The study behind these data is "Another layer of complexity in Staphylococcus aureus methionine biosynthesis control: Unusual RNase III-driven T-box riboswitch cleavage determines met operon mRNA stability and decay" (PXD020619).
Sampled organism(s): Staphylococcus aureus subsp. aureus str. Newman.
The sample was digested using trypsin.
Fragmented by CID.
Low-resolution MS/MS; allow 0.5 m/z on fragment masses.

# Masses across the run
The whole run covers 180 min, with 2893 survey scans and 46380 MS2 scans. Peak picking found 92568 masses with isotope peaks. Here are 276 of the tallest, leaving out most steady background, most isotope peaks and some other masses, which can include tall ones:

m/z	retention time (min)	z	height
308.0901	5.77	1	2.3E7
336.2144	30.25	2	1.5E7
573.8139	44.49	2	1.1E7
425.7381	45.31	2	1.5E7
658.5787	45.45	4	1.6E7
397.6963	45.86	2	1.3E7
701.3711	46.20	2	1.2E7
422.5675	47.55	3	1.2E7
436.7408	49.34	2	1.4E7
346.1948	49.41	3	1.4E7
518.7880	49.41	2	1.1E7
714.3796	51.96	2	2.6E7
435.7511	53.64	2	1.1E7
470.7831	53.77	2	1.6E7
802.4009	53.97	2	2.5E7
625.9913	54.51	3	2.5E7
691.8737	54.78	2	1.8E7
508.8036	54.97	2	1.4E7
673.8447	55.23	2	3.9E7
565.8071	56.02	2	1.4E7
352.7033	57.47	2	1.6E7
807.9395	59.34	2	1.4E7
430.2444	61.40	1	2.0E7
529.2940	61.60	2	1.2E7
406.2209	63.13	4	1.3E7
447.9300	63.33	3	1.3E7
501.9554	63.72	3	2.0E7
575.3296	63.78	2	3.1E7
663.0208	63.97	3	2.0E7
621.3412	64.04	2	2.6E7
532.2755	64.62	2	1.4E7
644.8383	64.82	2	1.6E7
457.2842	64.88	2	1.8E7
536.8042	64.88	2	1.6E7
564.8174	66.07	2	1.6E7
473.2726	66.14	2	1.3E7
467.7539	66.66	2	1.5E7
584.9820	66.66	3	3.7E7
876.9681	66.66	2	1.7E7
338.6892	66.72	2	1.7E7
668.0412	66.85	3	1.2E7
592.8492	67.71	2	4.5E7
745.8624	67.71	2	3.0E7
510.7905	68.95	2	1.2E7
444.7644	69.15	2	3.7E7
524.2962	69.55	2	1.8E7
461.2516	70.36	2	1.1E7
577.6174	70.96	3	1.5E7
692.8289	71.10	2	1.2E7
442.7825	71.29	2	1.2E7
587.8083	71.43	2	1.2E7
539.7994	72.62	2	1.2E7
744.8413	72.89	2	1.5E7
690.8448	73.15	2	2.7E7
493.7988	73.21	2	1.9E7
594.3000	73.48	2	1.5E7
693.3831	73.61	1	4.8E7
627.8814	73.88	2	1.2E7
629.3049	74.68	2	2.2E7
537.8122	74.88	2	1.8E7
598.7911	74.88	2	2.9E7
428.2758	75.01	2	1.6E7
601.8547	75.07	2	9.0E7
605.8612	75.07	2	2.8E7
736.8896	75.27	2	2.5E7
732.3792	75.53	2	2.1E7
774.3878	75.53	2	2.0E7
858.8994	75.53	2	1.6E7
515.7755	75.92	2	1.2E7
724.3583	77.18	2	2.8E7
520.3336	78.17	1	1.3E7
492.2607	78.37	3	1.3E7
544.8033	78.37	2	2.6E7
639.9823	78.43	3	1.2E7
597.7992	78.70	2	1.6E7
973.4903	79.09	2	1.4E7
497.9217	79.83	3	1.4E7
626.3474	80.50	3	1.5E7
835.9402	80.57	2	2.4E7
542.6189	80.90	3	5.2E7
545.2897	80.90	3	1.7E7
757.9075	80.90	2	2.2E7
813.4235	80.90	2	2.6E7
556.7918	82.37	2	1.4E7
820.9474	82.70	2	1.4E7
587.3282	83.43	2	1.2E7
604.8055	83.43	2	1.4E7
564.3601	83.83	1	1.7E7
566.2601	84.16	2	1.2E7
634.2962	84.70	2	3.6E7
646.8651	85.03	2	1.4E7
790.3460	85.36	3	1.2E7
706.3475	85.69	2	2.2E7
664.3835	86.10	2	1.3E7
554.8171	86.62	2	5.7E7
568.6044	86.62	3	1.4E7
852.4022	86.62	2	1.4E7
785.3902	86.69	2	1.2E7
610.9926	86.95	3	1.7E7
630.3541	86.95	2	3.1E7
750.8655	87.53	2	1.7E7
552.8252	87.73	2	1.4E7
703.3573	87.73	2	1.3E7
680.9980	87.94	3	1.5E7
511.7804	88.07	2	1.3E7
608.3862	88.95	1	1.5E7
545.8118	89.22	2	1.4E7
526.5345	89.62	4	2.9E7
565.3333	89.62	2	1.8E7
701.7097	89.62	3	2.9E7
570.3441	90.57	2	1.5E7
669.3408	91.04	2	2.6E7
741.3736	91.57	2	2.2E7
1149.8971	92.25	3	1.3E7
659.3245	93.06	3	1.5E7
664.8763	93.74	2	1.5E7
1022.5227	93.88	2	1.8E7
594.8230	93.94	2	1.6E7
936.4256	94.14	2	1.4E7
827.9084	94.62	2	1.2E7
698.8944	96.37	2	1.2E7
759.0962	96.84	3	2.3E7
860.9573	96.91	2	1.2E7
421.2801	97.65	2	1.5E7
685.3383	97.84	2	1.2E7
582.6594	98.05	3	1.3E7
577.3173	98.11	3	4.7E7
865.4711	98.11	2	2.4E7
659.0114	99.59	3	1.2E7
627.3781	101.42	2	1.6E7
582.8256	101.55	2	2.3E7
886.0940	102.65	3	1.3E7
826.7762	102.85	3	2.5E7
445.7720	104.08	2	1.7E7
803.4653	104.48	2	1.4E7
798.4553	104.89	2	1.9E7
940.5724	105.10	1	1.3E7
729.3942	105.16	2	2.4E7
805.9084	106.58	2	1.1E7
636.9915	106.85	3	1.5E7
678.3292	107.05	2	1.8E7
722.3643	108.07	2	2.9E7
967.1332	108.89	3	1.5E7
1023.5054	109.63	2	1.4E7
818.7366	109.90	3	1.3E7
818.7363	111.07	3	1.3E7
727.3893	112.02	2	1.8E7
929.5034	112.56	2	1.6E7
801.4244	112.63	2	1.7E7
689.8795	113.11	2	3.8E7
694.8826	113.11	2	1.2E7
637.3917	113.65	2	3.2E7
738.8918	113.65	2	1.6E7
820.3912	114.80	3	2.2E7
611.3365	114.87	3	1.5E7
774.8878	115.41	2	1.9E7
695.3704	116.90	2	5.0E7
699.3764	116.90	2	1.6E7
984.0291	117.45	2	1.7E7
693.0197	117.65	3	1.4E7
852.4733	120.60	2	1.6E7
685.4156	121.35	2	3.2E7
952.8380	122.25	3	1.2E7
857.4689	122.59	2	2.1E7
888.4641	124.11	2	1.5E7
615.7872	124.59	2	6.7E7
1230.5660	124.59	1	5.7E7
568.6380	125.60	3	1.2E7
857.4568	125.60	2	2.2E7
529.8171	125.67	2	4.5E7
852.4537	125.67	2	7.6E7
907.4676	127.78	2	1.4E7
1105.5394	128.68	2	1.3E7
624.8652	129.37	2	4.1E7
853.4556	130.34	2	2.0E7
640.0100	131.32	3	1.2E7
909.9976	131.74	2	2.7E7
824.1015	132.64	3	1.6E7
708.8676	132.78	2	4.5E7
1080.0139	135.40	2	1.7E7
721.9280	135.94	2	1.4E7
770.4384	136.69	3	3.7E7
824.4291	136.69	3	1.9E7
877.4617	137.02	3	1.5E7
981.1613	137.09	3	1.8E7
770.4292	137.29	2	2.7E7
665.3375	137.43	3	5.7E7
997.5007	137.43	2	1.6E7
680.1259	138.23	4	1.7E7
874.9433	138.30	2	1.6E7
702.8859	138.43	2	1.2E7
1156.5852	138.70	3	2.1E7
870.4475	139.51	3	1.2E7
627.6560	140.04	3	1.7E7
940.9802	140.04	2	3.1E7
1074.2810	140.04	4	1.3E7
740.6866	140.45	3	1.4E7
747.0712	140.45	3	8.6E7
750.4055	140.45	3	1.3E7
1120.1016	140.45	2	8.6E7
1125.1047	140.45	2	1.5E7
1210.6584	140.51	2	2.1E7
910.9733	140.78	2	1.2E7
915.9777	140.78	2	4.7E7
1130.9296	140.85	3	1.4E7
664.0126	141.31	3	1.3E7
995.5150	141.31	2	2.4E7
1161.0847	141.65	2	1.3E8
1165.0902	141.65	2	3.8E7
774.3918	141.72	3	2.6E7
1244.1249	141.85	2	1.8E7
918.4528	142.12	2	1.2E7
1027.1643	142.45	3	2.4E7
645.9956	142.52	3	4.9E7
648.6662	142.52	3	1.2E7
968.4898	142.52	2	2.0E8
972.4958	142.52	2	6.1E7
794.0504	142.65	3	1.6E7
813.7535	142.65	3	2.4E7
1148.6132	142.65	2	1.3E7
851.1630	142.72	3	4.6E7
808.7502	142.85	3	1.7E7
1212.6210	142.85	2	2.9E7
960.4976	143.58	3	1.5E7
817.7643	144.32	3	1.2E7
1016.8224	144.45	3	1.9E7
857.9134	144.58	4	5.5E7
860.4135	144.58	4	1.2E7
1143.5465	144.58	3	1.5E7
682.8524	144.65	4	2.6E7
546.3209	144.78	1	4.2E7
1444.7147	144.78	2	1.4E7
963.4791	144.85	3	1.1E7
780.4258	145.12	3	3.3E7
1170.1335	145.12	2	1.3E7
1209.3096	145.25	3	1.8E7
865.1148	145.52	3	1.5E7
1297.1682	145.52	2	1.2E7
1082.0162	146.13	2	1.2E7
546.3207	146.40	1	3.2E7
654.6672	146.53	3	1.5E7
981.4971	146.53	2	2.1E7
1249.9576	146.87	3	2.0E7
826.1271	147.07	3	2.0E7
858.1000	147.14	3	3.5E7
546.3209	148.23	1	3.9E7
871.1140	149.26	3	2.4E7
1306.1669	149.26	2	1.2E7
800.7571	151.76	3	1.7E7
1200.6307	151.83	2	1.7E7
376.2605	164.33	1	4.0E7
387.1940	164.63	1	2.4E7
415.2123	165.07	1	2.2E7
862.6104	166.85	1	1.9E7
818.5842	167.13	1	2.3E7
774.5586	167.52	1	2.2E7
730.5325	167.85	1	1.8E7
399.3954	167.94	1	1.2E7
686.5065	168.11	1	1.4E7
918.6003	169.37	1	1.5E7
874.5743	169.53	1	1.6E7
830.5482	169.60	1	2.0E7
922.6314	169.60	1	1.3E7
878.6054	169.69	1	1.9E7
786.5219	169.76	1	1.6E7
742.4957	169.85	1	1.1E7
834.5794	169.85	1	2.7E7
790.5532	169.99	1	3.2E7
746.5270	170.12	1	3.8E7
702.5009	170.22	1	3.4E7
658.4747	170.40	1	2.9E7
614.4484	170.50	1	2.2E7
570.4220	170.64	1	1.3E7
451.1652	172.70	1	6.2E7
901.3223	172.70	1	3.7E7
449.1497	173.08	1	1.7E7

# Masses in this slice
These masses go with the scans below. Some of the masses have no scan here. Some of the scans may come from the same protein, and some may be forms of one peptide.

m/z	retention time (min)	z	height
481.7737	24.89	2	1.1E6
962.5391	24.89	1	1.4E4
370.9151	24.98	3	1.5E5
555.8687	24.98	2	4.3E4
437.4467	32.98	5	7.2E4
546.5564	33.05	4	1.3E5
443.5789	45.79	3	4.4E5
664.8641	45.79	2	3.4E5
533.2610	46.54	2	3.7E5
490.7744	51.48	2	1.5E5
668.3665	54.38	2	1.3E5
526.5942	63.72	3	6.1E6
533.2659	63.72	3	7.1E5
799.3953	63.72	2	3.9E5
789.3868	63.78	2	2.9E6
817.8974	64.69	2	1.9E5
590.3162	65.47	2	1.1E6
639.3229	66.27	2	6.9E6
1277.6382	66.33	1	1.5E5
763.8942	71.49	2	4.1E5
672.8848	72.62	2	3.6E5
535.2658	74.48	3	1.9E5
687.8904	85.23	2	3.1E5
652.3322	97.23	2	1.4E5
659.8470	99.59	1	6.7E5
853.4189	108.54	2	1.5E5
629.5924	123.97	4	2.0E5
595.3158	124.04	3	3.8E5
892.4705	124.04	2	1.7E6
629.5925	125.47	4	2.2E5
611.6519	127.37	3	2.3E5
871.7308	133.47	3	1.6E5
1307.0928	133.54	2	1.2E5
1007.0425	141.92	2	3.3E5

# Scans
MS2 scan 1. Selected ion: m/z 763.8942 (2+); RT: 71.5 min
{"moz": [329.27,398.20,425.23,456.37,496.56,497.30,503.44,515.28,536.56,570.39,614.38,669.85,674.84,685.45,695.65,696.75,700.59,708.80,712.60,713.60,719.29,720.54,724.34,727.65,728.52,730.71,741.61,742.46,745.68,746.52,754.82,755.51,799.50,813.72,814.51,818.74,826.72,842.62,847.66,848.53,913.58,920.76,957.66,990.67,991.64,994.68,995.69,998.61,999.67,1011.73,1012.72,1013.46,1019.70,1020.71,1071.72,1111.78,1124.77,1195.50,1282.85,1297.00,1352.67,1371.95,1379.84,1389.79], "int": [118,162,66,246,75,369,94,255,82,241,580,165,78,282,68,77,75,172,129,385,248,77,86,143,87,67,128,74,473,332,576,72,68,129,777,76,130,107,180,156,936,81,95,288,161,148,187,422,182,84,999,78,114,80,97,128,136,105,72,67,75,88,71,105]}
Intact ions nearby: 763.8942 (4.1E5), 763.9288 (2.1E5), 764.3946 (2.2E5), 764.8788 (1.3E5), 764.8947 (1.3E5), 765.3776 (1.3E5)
Leading candidate: (+26)-TNSSVVVEDNPAIR, probability 90%
Labelled peaks: 1012.72 [y9] | 913.58 [y8] | 814.51 [y7] | 614.38 [b6] | 754.82 [p-H2O^2] | 713.60 [b7] | 497.30 [b5-H2O] | 685.45 [y6] | 515.28 [b5] | 456.37 [y4] | 570.39 [y5] | 398.20 [b4-H2O] | 994.68 [y9-H2O] | 1111.78 [y10] | 329.27 [b3] | 842.62 [b8] | 1071.72 [b10] | 957.66 [b9] | 1352.67 [b13] | 700.59 [y13^2]

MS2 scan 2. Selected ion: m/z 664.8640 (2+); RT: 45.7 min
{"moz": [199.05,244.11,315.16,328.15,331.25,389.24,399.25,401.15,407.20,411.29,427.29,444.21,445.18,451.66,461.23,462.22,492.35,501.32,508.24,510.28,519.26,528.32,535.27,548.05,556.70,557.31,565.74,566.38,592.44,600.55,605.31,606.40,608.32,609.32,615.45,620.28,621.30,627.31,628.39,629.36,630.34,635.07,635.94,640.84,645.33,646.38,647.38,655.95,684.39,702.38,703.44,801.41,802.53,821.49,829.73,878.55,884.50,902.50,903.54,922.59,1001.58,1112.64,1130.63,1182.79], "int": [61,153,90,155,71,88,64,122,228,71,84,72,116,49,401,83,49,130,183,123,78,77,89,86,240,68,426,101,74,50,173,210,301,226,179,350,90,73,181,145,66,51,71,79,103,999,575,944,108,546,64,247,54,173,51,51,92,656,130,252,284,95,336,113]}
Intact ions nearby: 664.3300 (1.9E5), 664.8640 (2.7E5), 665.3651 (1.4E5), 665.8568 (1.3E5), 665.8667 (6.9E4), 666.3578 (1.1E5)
Leading candidate: VVEVTVGHTPYK, probability 99%
Labelled peaks: 655.95 [p-H2O^2] | 902.50 [y8] | 702.38 [y6] | 565.74 [y10^2] | 1130.63 [y10] | 1001.58 [y9] | 922.59 [b9] | 801.41 [y7] | 407.20 [y3] | 606.40 [y11-H2O^2] | 508.24 [y4] | 628.39 [y5-NH3] | 615.45 [y11^2] | 821.49 [b8] | 328.15 [b3] | 903.54 [y8 13C] | 501.32 [y9^2 or b10-H2O^2] | 510.28 [b5-H2O] | 401.15 [y7^2] | 1182.79 [b11] | 684.39 [b7] | 645.33 [y5] | 1112.64 [y10-H2O] | 884.50 [y8-H2O] | 389.24 [y3-H2O] | 427.29 [b4] | 528.32 [b5] | 411.29 [b8^2] | 399.25 [a4] | 703.44 [y6 13C] | 199.05 [b2] | 802.53 [y7 13C] | 492.35 [y9-H2O^2]

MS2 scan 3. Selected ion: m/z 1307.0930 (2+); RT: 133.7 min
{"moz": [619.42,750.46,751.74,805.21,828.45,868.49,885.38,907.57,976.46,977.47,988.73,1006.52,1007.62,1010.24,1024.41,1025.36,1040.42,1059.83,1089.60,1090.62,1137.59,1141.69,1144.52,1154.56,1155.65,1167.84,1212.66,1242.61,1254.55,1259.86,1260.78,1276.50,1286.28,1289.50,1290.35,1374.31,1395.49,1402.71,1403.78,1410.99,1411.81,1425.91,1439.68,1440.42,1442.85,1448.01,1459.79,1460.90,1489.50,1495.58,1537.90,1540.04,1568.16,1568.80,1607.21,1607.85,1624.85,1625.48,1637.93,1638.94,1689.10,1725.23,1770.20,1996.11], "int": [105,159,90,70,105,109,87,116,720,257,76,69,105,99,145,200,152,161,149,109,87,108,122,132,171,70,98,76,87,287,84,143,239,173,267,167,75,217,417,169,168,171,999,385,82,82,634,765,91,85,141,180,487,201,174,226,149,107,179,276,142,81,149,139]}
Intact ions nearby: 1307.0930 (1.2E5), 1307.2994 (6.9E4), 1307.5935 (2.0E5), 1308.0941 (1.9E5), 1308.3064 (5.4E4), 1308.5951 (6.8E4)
Leading candidate: NVIIEDC(cam)YFGPSELPEMGSWNR, probability 90%
Labelled peaks: 976.46 [y8] | 1459.79 [y13] | 977.47 [y8 13C] | 1402.71 [y12] | 1637.93 [b14] | 750.46 [y6] | 1089.60 [y9] | 1154.56 [b9] | 1090.62 [y9 13C] | 619.42 [y5] | 1007.62 [b8] | 1137.59 [b9-NH3] | 1395.49 [b12]

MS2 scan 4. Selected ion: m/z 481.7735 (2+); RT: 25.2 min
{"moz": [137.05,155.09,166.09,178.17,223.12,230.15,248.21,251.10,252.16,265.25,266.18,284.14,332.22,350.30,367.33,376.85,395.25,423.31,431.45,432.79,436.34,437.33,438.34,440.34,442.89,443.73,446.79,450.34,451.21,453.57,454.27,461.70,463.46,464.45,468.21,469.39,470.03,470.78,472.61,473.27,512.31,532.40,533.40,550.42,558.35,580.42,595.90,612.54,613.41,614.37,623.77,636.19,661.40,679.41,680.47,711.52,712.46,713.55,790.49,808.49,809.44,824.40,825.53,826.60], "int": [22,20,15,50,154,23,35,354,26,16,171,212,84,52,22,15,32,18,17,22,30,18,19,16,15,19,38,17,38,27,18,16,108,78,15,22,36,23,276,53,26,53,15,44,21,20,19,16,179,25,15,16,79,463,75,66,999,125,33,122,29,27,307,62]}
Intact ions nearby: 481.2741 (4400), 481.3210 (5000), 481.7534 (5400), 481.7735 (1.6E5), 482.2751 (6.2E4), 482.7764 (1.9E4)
Leading candidate: HLVTVEEK(+8), probability 99%
Labelled peaks: 712.46 [y6] | 679.41 [b6] | 251.10 [b2] | 825.53 [y7] | 472.61 [p-H2O^2] | 284.14 [y2] | 613.41 [y5] | 266.18 [y2-H2O] | 223.12 [a2] | 713.55 [y6 13C] | 808.49 [b7] | 332.22 [b3-H2O] | 661.40 [b6-H2O] | 680.47 [b6 13C] | 826.60 [y7 13C] | 532.40 [b5-H2O] | 350.30 [b3] | 550.42 [b5] | 451.21 [b4] | 790.49 [b7-H2O] | 395.25 [y3-H2O] | 809.44 [b7 13C] | 512.31 [y4] | 614.37 [y5 13C] | 533.40 [b5-H2O 13C]

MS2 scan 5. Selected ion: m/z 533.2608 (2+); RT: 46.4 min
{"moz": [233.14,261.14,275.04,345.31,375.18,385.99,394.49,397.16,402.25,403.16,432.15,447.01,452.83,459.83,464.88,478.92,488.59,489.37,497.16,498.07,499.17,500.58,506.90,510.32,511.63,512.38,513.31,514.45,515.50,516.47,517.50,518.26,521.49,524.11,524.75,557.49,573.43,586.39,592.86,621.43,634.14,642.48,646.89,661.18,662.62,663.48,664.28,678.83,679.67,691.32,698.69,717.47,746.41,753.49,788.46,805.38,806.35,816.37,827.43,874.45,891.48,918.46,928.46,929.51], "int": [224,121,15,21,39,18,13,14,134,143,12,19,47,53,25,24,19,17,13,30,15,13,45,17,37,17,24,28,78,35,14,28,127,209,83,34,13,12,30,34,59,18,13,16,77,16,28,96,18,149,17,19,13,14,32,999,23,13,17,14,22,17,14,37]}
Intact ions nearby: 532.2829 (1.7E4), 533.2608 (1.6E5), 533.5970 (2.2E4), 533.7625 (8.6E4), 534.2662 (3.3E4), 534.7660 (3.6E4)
Leading candidate: FINC(cam)EGGIR, probability 99%
Labelled peaks: 805.38 [y7] | 233.14 [a2] | 524.11 [p-H2O^2] | 691.32 [y6] | 403.16 [y7^2] | 402.25 [y4] | 261.14 [b2] | 459.83 [y8^2] | 375.18 [b3] | 518.26 [b4-NH3] | 664.28 [b5] | 513.31 [y5-H2O] | 806.35 [y7 13C] | 891.48 [b8] | 345.31 [y3]

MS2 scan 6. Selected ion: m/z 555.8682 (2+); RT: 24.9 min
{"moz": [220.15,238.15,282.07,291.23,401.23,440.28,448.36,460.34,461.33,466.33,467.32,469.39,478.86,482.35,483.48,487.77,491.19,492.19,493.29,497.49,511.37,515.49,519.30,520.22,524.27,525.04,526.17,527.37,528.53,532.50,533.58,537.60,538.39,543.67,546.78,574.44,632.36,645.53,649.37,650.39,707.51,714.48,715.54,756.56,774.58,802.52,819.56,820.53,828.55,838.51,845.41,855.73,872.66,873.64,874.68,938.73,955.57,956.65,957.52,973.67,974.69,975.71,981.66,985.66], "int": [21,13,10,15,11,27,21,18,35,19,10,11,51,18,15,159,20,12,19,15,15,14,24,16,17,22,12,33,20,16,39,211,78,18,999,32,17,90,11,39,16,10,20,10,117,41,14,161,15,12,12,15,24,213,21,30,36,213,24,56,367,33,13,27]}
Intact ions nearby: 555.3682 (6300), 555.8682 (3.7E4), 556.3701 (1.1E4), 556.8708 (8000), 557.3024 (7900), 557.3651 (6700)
Leading candidate: K(+8)TVEALGLK(+8)K(+8), probability 99%
Labelled peaks: 546.78 [p-H2O^2] | 974.69 [y9] | 956.65 [b9] | 873.64 [y8] | 820.53 [b8] | 487.77 [y9^2] | 774.58 [y7] | 645.53 [y6] | 802.52 [b8-H2O] | 650.39 [b6] | 461.33 [y4] | 975.71 [y9 13C] | 574.44 [y5] | 938.73 [b9-H2O] | 957.52 [b9 13C] | 519.30 [b5-H2O] | 448.36 [b4-H2O] | 220.15 [b2-H2O] | 874.68 [y8 13C]

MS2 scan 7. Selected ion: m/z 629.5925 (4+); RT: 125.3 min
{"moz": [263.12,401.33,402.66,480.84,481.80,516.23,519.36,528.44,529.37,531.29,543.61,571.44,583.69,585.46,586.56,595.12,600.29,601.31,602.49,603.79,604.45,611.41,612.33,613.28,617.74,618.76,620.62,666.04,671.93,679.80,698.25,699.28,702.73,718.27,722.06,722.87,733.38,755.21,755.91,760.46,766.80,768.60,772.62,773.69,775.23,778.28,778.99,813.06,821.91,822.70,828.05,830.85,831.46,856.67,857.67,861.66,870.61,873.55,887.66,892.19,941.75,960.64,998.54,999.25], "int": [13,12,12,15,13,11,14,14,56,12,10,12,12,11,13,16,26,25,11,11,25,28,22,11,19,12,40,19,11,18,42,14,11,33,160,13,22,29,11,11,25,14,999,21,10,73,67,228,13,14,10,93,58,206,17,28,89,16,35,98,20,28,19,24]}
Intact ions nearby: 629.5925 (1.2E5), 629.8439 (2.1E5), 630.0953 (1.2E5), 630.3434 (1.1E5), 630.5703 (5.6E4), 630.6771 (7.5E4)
Leading candidate: TVYGVNVAGVLWGIQAAHEQFKK, probability 99%
Labelled peaks: 772.62 [y21^3] | 856.67 [y15^2] | 722.06 [y12^2] | 892.19 [y16^2] | 870.61 [y7-NH3] | 887.66 [y7] | 960.64 [b10] | 861.66 [b9] | 733.38 [b7]

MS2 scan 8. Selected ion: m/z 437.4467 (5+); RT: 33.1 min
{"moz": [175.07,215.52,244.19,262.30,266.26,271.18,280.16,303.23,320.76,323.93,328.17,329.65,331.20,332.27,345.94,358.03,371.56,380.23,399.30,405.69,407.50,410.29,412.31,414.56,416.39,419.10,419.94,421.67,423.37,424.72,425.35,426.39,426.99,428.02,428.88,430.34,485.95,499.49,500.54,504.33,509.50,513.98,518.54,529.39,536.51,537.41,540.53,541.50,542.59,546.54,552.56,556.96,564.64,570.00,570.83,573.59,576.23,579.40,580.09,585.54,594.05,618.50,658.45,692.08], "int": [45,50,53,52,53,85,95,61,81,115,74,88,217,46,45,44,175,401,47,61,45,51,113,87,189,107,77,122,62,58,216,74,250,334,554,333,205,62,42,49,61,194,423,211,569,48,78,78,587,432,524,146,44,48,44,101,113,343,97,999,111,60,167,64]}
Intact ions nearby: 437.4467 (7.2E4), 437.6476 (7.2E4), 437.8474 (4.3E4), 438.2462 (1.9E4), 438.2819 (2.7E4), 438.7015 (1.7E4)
Leading candidate: IKDTTNKPVDTSRPTVVSPK, probability 99%
Labelled peaks: 542.59 [y15^3] | 536.51 [y10^2] | 552.56 [b15^3] | 430.34 [y4] | 331.20 [y3] | 529.39 [y5] | 485.95 [y9^2] | 556.96 [b10^2] | 576.23 [y16^3] | 412.31 [y4-H2O] | 594.05 [y11^2] | 280.16 [b5^2] | 692.08 [y13^2] | 244.19 [y2]

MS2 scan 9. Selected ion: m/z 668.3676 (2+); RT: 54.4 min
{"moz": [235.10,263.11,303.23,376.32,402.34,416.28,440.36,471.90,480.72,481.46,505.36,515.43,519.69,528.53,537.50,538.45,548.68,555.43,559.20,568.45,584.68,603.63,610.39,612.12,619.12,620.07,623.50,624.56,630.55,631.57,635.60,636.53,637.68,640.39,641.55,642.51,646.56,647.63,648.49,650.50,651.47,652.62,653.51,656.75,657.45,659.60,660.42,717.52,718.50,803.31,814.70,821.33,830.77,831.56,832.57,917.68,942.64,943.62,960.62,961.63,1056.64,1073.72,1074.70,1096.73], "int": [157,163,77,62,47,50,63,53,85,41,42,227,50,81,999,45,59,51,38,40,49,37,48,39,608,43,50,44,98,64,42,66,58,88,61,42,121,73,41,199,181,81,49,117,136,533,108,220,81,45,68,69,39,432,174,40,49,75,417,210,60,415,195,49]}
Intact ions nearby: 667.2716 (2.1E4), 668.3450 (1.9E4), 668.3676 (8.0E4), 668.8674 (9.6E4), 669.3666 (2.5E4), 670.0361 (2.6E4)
Leading candidate: VYLENSDLVKR, probability 99%
Labelled peaks: 537.50 [y9^2] | 619.12 [y10^2] | 659.60 [p-H2O^2] | 831.56 [y7] | 960.62 [y8] | 1073.72 [y9] | 515.43 [y4] | 717.52 [y6] | 961.63 [y8 13C] | 1074.70 [y9 13C] | 832.57 [y7 13C] | 263.11 [b2] | 235.10 [a2] | 630.55 [y5] | 480.72 [y8^2] | 718.50 [y6 13C] | 528.53 [y9-H2O^2] | 303.23 [y2] | 943.62 [y8-NH3] | 821.33 [b7] | 376.32 [b3] | 1056.64 [y9-NH3] | 416.28 [y7^2] | 942.64 [y8-H2O] | 402.34 [y3] | 505.36 [b4]

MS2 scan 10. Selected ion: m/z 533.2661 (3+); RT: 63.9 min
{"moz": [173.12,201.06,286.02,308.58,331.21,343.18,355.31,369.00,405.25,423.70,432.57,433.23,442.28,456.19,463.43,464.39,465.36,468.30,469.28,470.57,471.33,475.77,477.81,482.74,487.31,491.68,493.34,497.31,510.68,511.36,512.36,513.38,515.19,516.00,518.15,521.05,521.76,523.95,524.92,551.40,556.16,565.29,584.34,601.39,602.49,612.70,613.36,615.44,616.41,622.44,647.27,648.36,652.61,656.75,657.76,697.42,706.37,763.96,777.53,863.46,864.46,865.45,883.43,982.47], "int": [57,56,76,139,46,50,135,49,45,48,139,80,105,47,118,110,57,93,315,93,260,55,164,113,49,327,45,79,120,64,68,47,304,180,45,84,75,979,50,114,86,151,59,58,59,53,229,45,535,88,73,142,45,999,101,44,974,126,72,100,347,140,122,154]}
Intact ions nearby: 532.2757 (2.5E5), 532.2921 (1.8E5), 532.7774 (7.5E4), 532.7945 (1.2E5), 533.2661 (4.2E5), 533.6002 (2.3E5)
Leading candidate: ADVSNR(+10)DDVFNAVR(+10), probability 99%
Labelled peaks: 656.75 [y11^2] | 706.37 [y12^2] | 616.41 [y5] | 491.68 [b9^2] | 469.28 [y4] | 471.33 [y12^3] | 613.36 [y10^2 or b11-H2O^2] | 982.47 [b9] | 565.29 [b10^2] | 355.31 [y3] | 763.96 [y13^2] | 883.43 [b8] | 482.74 [b9-H2O^2] | 442.28 [b8^2] | 622.44 [b11^2] | 556.16 [y9^2 or b10-H2O^2] | 433.23 [b8-H2O^2] | 487.31 [b5]

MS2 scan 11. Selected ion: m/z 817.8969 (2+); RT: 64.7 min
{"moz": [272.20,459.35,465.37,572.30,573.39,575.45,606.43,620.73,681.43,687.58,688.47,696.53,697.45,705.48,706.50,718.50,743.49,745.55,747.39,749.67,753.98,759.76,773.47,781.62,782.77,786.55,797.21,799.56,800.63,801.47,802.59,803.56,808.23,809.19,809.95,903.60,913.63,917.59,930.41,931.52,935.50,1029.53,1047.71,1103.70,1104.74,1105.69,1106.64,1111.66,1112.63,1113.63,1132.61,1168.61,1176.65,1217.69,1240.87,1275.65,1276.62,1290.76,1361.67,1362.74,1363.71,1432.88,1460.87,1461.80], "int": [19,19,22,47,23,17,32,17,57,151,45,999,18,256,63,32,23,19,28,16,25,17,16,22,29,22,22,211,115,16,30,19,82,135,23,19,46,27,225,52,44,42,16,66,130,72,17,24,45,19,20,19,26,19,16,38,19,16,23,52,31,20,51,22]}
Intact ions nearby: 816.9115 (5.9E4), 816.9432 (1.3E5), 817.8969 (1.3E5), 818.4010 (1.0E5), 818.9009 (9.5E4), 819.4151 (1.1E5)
Leading candidate: (cam)-ADVSNRDDVFNAVR, probability 70%
Labelled peaks: 696.53 [y12^2] | 705.48 [y6] | 930.41 [b8] | 687.58 [y12-H2O^2 or y6-H2O] | 809.19 [p-H2O^2] | 706.50 [y6 13C] | 931.52 [b8 13C] | 1460.87 [b13] | 935.50 [y8] | 1029.53 [b9] | 1275.65 [y11-NH3] | 606.43 [y5] | 802.59 [y7-H2O] | 917.59 [y8-H2O] | 1176.65 [b10] | 753.98 [y13^2] | 1361.67 [b12] | 1461.80 [b13 13C] | 1276.62 [y11-NH3 13C] | 459.35 [y4]

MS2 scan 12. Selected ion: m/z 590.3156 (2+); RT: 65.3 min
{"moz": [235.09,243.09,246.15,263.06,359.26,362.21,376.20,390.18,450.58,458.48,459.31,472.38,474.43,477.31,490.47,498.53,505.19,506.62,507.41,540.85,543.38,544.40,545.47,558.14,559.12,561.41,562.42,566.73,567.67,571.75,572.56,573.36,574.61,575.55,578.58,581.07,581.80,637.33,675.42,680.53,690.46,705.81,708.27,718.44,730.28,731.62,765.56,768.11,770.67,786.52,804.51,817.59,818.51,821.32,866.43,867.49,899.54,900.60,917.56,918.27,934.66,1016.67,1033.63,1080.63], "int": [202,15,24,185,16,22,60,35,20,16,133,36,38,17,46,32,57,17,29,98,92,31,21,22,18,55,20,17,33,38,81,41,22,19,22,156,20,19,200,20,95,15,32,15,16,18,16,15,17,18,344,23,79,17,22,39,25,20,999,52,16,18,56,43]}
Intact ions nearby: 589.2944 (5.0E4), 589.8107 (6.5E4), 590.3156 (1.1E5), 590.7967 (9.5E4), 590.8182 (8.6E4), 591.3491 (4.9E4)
Compared with scan 9, the neutral mass is about 156.10 Da lighter. Shared peaks include that scan's b2, b3 and b4. Shifted by that mass: scan 9's y5 to 474.43 (y4 here), y6 to 561.41 (y5 here), y7 to 675.42 (y6 here), y8 to 804.51 (y7 here), y9 to 917.56 (y8 here).
Leading candidate: VYLENSDLVK, probability 99%
Labelled peaks: 917.56 [y8] | 804.51 [y7] | 235.09 [a2] | 675.42 [y6] | 263.06 [b2] | 459.31 [y8^2] | 540.85 [y9^2] | 543.38 [y5-H2O] | 376.20 [b3] | 505.19 [b4] | 1033.63 [b9] | 561.41 [y5] | 1080.63 [y9] | 474.43 [y4] | 899.54 [y8-H2O] | 562.42 [y5 13C]

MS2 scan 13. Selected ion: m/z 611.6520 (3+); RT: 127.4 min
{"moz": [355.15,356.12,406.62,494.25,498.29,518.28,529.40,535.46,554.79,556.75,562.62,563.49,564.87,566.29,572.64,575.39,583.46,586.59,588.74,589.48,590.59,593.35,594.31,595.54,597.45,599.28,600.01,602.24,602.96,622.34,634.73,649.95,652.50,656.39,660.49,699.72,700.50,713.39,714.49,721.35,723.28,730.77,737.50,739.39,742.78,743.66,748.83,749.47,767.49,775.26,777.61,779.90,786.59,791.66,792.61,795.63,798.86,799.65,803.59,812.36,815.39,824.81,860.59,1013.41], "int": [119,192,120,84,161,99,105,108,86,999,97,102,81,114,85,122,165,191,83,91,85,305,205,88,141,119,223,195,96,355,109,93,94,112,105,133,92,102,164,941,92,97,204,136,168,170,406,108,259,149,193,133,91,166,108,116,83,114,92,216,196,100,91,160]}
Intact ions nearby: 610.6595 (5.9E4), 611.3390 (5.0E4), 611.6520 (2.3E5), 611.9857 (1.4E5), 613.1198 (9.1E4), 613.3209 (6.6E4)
Leading candidate: (cam)-VSQPEDVSNVVSFLAGK, probability 30%
Labelled peaks: 556.75 [b10^2] | 721.35 [y7] | 622.34 [y6] | 812.36 [b7] | 815.39 [b15^2] | 1013.41 [b9] | 779.90 [b14^2] | 355.15 [b3-NH3] | 795.63 [y15^2] | 535.46 [y5] | 713.39 [b6] | 649.95 [b12^2] | 723.28 [b13^2]

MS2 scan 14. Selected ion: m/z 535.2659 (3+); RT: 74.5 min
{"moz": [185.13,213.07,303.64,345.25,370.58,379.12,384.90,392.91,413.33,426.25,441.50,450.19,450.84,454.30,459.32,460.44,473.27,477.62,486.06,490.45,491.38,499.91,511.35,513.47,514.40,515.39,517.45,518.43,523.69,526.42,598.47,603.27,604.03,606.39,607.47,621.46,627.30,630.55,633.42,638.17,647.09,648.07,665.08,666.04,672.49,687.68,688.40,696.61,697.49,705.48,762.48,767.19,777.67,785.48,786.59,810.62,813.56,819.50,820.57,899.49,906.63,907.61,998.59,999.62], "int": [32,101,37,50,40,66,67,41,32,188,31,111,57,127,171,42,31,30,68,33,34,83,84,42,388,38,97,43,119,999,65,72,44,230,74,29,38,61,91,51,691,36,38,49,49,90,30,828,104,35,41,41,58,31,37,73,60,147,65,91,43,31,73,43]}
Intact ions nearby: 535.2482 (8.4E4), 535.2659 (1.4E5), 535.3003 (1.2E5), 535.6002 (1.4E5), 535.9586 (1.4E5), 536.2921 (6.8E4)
Leading candidate: (+26)-ADVSNRDDVFNAVR, probability 75%
Labelled peaks: 696.61 [y12^2] | 647.09 [y11^2] | 606.39 [y5] | 459.32 [y4] | 450.19 [b8^2] | 213.07 [b2] | 899.49 [b8] | 499.91 [b9^2] | 607.47 [y5 13C] | 998.59 [b9] | 630.55 [b11^2] | 345.25 [y3] | 666.04 [b12^2] | 999.62 [b9 13C] | 460.44 [y4 13C] | 513.47 [b5] | 392.91 [b7^2] | 705.48 [y6] | 185.13 [a2]

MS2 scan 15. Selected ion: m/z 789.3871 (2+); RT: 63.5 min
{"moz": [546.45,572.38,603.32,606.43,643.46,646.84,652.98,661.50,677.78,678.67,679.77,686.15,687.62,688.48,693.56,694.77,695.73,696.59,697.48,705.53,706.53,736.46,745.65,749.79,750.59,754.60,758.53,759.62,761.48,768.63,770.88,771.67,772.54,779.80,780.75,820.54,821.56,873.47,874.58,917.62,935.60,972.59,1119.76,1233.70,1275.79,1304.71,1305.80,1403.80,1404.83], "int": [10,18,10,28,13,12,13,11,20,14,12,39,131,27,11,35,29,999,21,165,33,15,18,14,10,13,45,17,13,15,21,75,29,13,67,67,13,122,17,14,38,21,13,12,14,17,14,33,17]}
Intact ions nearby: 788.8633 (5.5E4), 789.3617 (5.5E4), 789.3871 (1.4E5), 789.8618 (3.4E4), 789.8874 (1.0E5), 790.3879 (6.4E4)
Leading candidate: ADVSNRDDVFNAVR, probability 99%
Labelled peaks: 696.59 [y12^2] | 705.53 [y6] | 687.62 [y12-H2O^2 or y6-H2O] | 873.47 [b8] | 820.54 [y7] | 758.53 [b7] | 935.60 [y8] | 1403.80 [b13] | 706.53 [y6 13C] | 606.43 [y5] | 972.59 [b9] | 1404.83 [b13 13C] | 874.58 [b8 13C] | 759.62 [b7 13C] | 821.56 [y7 13C]

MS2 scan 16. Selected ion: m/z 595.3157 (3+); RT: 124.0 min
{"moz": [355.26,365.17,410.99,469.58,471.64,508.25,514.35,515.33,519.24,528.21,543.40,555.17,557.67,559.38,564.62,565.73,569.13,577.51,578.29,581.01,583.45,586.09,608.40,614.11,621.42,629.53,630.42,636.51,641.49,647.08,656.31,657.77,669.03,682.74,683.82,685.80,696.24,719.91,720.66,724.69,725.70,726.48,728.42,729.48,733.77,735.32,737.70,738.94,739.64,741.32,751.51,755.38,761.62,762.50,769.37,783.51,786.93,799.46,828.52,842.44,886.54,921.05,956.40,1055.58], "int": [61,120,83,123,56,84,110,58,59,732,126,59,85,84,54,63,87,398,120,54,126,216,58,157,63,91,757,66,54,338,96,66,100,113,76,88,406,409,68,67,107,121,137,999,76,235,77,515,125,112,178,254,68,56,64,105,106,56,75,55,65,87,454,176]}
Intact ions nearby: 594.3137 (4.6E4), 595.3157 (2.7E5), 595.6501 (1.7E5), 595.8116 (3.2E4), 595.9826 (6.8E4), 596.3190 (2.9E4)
Leading candidate: VSQPEDVSNVVSFLAGK(+8), probability 99%
Labelled peaks: 729.48 [y7] | 630.42 [y6] | 528.21 [b10^2] | 956.40 [b9] | 755.38 [b7] | 735.32 [y14^2] | 751.51 [b14^2] | 1055.58 [b10] | 543.40 [y5] | 726.48 [y14-H2O^2] | 786.93 [b15^2] | 656.31 [b6] | 828.52 [y8] | 621.42 [b12^2] | 799.46 [y15^2] | 842.44 [b8]

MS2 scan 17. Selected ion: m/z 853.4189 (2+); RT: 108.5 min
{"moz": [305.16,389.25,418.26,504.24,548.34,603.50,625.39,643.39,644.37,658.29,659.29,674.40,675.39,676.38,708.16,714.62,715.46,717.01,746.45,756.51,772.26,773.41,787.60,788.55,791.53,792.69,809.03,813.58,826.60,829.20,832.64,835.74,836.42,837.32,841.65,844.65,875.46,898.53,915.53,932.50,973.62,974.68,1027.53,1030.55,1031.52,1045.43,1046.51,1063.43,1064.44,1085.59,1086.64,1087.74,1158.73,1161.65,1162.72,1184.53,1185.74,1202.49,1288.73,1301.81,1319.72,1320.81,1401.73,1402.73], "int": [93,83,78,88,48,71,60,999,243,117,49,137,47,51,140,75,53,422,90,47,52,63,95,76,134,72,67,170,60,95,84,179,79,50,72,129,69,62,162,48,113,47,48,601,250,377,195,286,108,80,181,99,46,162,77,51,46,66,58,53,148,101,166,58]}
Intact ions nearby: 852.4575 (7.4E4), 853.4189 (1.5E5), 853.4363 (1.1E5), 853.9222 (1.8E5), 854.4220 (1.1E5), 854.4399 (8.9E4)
Leading candidate: SWLGTMGC(cam)GLPGAIASK, probability 90%
Labelled peaks: 643.39 [y7] | 1030.55 [y11] | 717.01 [y15^2] | 1045.43 [b10-H2O] | 1063.43 [b10] | 1031.52 [y11 13C] | 644.37 [y7 13C] | 1046.51 [b10-H2O 13C] | 813.58 [y9] | 1401.73 [b14] | 1161.65 [y12] | 1319.72 [y14] | 708.16 [y15-H2O^2] | 844.65 [p-H2O^2] | 658.29 [b6-H2O] | 973.62 [y10] | 1064.44 [b10 13C] | 1320.81 [y14 13C] | 305.16 [y3] | 418.26 [y4] | 1162.72 [y12 13C] | 875.46 [b8-H2O] | 625.39 [y7-H2O] | 1402.73 [b14 13C] | 1288.73 [b13] | 1301.81 [y14-H2O] | 676.38 [b6] | 659.29 [b6-H2O 13C] | 932.50 [b9-H2O] | 756.51 [y8] | 974.68 [y10 13C]

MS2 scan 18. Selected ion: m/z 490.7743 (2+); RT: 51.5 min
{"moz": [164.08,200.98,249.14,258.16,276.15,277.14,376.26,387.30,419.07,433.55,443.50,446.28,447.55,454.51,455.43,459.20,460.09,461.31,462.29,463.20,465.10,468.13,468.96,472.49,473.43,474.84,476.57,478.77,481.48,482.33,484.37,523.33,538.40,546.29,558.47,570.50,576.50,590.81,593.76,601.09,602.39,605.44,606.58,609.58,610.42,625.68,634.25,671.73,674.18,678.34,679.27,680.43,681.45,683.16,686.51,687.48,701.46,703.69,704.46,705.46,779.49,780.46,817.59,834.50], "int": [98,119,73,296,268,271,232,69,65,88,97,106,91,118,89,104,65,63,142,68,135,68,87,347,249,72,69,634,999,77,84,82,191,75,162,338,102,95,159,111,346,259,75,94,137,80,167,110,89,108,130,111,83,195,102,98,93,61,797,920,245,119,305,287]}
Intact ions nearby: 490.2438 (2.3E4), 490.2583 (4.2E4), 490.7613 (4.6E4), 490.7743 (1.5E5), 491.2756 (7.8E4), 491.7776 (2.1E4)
Leading candidate: (+26)-HLVTVEEK, probability 85%
Labelled peaks: 481.48 [p-H2O^2] | 705.46 [b6] | 704.46 [y6] | 817.59 [y7] | 258.16 [y2-H2O] | 834.50 [b7] | 277.14 [b2] | 276.15 [y2] | 605.44 [y5] | 376.26 [b3] | 558.47 [b5-H2O] | 576.50 [b5] | 164.08 [b1] | 606.58 [y5 13C] | 249.14 [a2] | 387.30 [y3-H2O]

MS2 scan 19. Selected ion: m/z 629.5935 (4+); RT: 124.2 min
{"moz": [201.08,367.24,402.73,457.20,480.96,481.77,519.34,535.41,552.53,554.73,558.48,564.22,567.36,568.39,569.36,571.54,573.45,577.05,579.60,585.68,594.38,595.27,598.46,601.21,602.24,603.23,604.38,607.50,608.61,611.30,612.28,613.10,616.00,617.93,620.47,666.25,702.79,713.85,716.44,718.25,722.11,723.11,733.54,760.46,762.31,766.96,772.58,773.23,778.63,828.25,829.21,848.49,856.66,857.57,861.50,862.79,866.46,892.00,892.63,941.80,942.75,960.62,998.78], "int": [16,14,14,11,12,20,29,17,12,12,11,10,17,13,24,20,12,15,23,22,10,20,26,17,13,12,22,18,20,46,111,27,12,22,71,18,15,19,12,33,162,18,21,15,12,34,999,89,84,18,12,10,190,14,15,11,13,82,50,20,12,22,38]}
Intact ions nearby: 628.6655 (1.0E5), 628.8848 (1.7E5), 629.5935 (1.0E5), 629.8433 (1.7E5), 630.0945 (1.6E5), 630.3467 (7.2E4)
Same precursor as scan 7. Shared peaks include scan 7's b7, b10, y12^2, y15^2, y16^2 and y21^3.
Leading candidate: TVYGVNVAGVLWGIQAAHEQFKK, probability 90%
Labelled peaks: 772.58 [y21^3] | 856.66 [y15^2] | 722.11 [y12^2] | 778.63 [y13^2] | 892.00 [y16^2] | 998.78 [y18^2] | 718.25 [y20^3] | 519.34 [y13^3] | 960.62 [b10] | 733.54 [b7] | 595.27 [y16^3]

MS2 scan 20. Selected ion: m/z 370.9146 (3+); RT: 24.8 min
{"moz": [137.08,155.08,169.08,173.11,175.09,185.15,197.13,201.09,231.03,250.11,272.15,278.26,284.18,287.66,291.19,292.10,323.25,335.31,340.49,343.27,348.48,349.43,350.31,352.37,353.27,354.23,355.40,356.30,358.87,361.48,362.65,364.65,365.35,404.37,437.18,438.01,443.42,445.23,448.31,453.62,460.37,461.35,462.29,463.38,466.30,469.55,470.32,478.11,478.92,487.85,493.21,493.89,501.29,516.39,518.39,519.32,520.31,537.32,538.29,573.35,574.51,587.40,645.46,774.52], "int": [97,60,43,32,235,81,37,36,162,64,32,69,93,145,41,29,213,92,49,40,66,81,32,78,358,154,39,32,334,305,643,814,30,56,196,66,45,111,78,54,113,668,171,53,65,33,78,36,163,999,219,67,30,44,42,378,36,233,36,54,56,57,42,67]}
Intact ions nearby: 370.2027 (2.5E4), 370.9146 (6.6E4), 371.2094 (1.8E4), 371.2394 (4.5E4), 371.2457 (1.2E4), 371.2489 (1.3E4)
Same neutral mass as scan 6, in a different charge state and at about the same time. The peaks in common include that scan's y4, y5, y6, y7 and y9^2.
Leading candidate: K(+8)TVEALGLK(+8)K(+8), probability 99%
Labelled peaks: 487.85 [y9^2] | 461.35 [y4] | 519.32 [b5-H2O] | 537.32 [b5] | 323.25 [y6^2] | 437.18 [y8^2] | 462.29 [y4 13C] | 478.92 [b9^2 or y9-H2O^2] | 287.66 [y5^2] | 137.08 [y1-H2O] | 448.31 [b4-H2O] | 774.52 [y7] | 466.30 [b4] | 155.08 [y1] | 574.51 [y5] | 404.37 [y3] | 645.46 [y6] | 291.19 [y2] | 538.29 [b5 13C]

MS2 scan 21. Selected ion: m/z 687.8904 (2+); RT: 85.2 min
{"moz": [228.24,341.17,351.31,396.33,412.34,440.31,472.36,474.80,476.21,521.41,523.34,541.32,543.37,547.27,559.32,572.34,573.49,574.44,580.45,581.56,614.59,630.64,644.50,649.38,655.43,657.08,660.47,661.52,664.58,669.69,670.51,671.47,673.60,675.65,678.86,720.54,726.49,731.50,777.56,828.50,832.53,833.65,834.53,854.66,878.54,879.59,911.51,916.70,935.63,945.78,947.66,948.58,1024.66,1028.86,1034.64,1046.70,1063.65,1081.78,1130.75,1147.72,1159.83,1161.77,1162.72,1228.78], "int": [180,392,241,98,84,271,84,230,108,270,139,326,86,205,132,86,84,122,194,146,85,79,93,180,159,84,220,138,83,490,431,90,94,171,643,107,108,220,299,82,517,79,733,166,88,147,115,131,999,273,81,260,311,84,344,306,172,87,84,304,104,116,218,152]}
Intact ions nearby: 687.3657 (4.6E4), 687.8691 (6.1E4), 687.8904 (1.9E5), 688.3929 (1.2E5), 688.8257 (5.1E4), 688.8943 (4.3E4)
Leading candidate: (cam)-VALVTGGAQGIGFK, probability 75%
Labelled peaks: 935.63 [y10] | 834.53 [y9] | 678.86 [p-H2O^2] | 341.17 [b3] | 1034.64 [y11] | 541.32 [b5] | 1024.66 [b11] | 1147.72 [y12] | 777.56 [y8] | 440.31 [b4] | 521.41 [y5] | 351.31 [y3] | 580.45 [b6-H2O] | 649.38 [y6] | 228.24 [b2] | 1063.65 [b12-H2O] | 854.66 [b9] | 655.43 [b7] | 1228.78 [b13] | 523.34 [b5-H2O] | 574.44 [y12^2] | 911.51 [b10] | 726.49 [b8] | 720.54 [y7] | 1081.78 [b12] | 412.34 [a4]

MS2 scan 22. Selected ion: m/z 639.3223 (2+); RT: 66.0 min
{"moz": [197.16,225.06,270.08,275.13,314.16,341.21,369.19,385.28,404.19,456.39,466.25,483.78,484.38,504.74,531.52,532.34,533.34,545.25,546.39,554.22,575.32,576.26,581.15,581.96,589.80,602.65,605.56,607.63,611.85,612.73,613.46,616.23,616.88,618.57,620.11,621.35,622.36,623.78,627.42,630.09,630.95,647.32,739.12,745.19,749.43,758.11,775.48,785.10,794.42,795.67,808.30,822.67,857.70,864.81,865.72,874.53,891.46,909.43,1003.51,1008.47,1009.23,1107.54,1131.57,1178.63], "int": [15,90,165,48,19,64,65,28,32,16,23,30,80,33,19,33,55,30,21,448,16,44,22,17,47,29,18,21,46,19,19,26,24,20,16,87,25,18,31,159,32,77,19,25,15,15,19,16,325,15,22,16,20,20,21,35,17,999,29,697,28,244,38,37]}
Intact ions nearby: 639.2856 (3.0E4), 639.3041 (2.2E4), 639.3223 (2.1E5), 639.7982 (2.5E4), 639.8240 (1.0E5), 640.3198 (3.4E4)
Leading candidate: VAVVDFNEEGAK, probability 99%
Labelled peaks: 909.43 [y8] | 1008.47 [y9] | 554.22 [y10^2] | 794.42 [y7] | 1107.54 [y10] | 270.08 [b3] | 630.09 [p-H2O^2] | 484.38 [b5] | 647.32 [y6] | 369.19 [b4] | 341.21 [a4] | 533.34 [y5] | 275.13 [y3] | 589.80 [y11^2] | 1131.57 [b11] | 1178.63 [y11] | 874.53 [b8] | 504.74 [y9^2] | 404.19 [y4] | 1003.51 [b9] | 466.25 [b5-H2O]

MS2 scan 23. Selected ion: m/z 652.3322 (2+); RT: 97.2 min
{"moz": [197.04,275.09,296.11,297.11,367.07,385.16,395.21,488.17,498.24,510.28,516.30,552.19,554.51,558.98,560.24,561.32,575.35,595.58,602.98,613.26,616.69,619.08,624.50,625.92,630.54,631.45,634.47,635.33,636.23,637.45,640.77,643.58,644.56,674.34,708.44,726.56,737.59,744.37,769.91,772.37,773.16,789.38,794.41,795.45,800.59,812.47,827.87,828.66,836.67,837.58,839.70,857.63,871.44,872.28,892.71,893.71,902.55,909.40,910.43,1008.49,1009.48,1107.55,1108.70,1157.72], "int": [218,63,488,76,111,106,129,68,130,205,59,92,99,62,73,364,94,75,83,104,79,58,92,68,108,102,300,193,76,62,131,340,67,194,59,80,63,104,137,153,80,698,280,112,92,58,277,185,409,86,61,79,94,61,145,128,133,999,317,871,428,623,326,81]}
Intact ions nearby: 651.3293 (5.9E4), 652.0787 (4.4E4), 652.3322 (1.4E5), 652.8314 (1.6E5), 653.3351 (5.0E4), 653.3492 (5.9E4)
Relative to scan 22, the neutral mass is about 26.02 Da heavier. Shared peaks include that scan's y3, y7, y8, y9, y10 and y10^2. Moved by the same mass: scan 22's b3 to 296.11, b4 to 395.21, b5 to 510.28.
Leading candidate: (+26)-VAVVDFNEEGAK, probability 75%
Labelled peaks: 909.40 [y8] | 1008.49 [y9] | 1107.55 [y10] | 296.11 [b3] | 1009.48 [y9 13C] | 643.58 [p-H2O^2] | 1108.70 [y10 13C] | 910.43 [y8 13C] | 794.41 [y7] | 197.04 [b2] | 510.28 [b5] | 395.21 [b4] | 795.45 [y7 13C] | 554.51 [y10^2] | 275.09 [y3] | 516.30 [y5-NH3]

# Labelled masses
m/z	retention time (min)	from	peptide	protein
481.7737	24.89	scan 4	HLVTVEEK(+8)	rpmD
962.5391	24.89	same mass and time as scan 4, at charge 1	HLVTVEEK(+8)	rpmD
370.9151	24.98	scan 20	K(+8)TVEALGLK(+8)K(+8)	rpmD
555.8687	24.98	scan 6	K(+8)TVEALGLK(+8)K(+8)	rpmD
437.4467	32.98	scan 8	IKDTTNKPVDTSRPTVVSPK	poxB
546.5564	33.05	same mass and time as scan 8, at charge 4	IKDTTNKPVDTSRPTVVSPK	poxB
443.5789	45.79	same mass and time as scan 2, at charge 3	VVEVTVGHTPYK	isaB
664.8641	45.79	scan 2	VVEVTVGHTPYK	isaB
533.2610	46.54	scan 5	FINC(cam)EGGIR	Rhamnogalacturonase A/B/Epimerase-like pectate lyase domain-containing protein (A0A0H3KHK9)
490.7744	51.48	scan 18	(+26)-HLVTVEEK	rpmD
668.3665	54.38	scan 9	VYLENSDLVKR	ureE
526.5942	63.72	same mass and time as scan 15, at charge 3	ADVSNRDDVFNAVR	butA
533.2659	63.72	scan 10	ADVSNR(+10)DDVFNAVR(+10)	butA
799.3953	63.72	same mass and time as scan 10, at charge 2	ADVSNR(+10)DDVFNAVR(+10)	butA
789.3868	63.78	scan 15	ADVSNRDDVFNAVR	butA
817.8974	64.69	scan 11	(cam)-ADVSNRDDVFNAVR (uncertain)	butA, if the peptide is right
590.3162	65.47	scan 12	VYLENSDLVK	ureE
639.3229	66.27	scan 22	VAVVDFNEEGAK	butA
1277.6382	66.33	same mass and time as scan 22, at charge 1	VAVVDFNEEGAK	butA
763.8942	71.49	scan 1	(+26)-TNSSVVVEDNPAIR	rpmD
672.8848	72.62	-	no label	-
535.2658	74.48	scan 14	(+26)-ADVSNRDDVFNAVR (uncertain)	butA, if the peptide is right
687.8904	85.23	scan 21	(cam)-VALVTGGAQGIGFK (uncertain)	butA, if the peptide is right
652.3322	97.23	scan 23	(+26)-VAVVDFNEEGAK (uncertain)	butA, if the peptide is right
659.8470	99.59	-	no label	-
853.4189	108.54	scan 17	SWLGTMGC(cam)GLPGAIASK	poxB
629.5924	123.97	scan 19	TVYGVNVAGVLWGIQAAHEQFKK	butA
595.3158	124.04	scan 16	VSQPEDVSNVVSFLAGK(+8)	butA
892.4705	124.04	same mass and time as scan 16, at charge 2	VSQPEDVSNVVSFLAGK(+8)	butA
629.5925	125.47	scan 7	TVYGVNVAGVLWGIQAAHEQFKK	butA
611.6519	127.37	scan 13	(cam)-VSQPEDVSNVVSFLAGK (only a guess)	butA, if the peptide is right
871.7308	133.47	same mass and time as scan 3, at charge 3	NVIIEDC(cam)YFGPSELPEMGSWNR	Rhamnogalacturonase A/B/Epimerase-like pectate lyase domain-containing protein (A0A0H3KHK9)
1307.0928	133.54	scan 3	NVIIEDC(cam)YFGPSELPEMGSWNR	Rhamnogalacturonase A/B/Epimerase-like pectate lyase domain-containing protein (A0A0H3KHK9)
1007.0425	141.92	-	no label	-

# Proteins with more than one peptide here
- Scans 1, 4, 6, 18 and 20: 3 peptides of Large ribosomal subunit protein uL30 (rpmD, A6QJ74). These scans cover residues 21-44 and 52-59 of its 59 residues.
- Scans 3 and 5: 2 peptides of Rhamnogalacturonase A/B/Epimerase-like pectate lyase domain-containing protein (NWMN_1855, A0A0H3KHK9). These scans cover residues 191-212 and 258-266 of its 365 residues.
- Scans 7, 10, 15, 16, 19 and 22: 4 peptides of Diacetyl reductase [(S)-acetoin forming] (butA, P66775). These scans cover residues 31-42, 60-73, 107-129 and 223-239 of its 258 residues. Scans 11, 13, 14, 21 and 23 may belong here too.
- Scans 8 and 17: 2 peptides of Pyruvate oxidase (poxB, A0A0H3KIX5). These scans cover residues 170-189 and 406-422 of its 579 residues.
- Scans 9 and 12: 2 peptides of Urease accessory protein UreE (ureE, A6QJD1). These scans cover residues 25-35 of its 150 residues.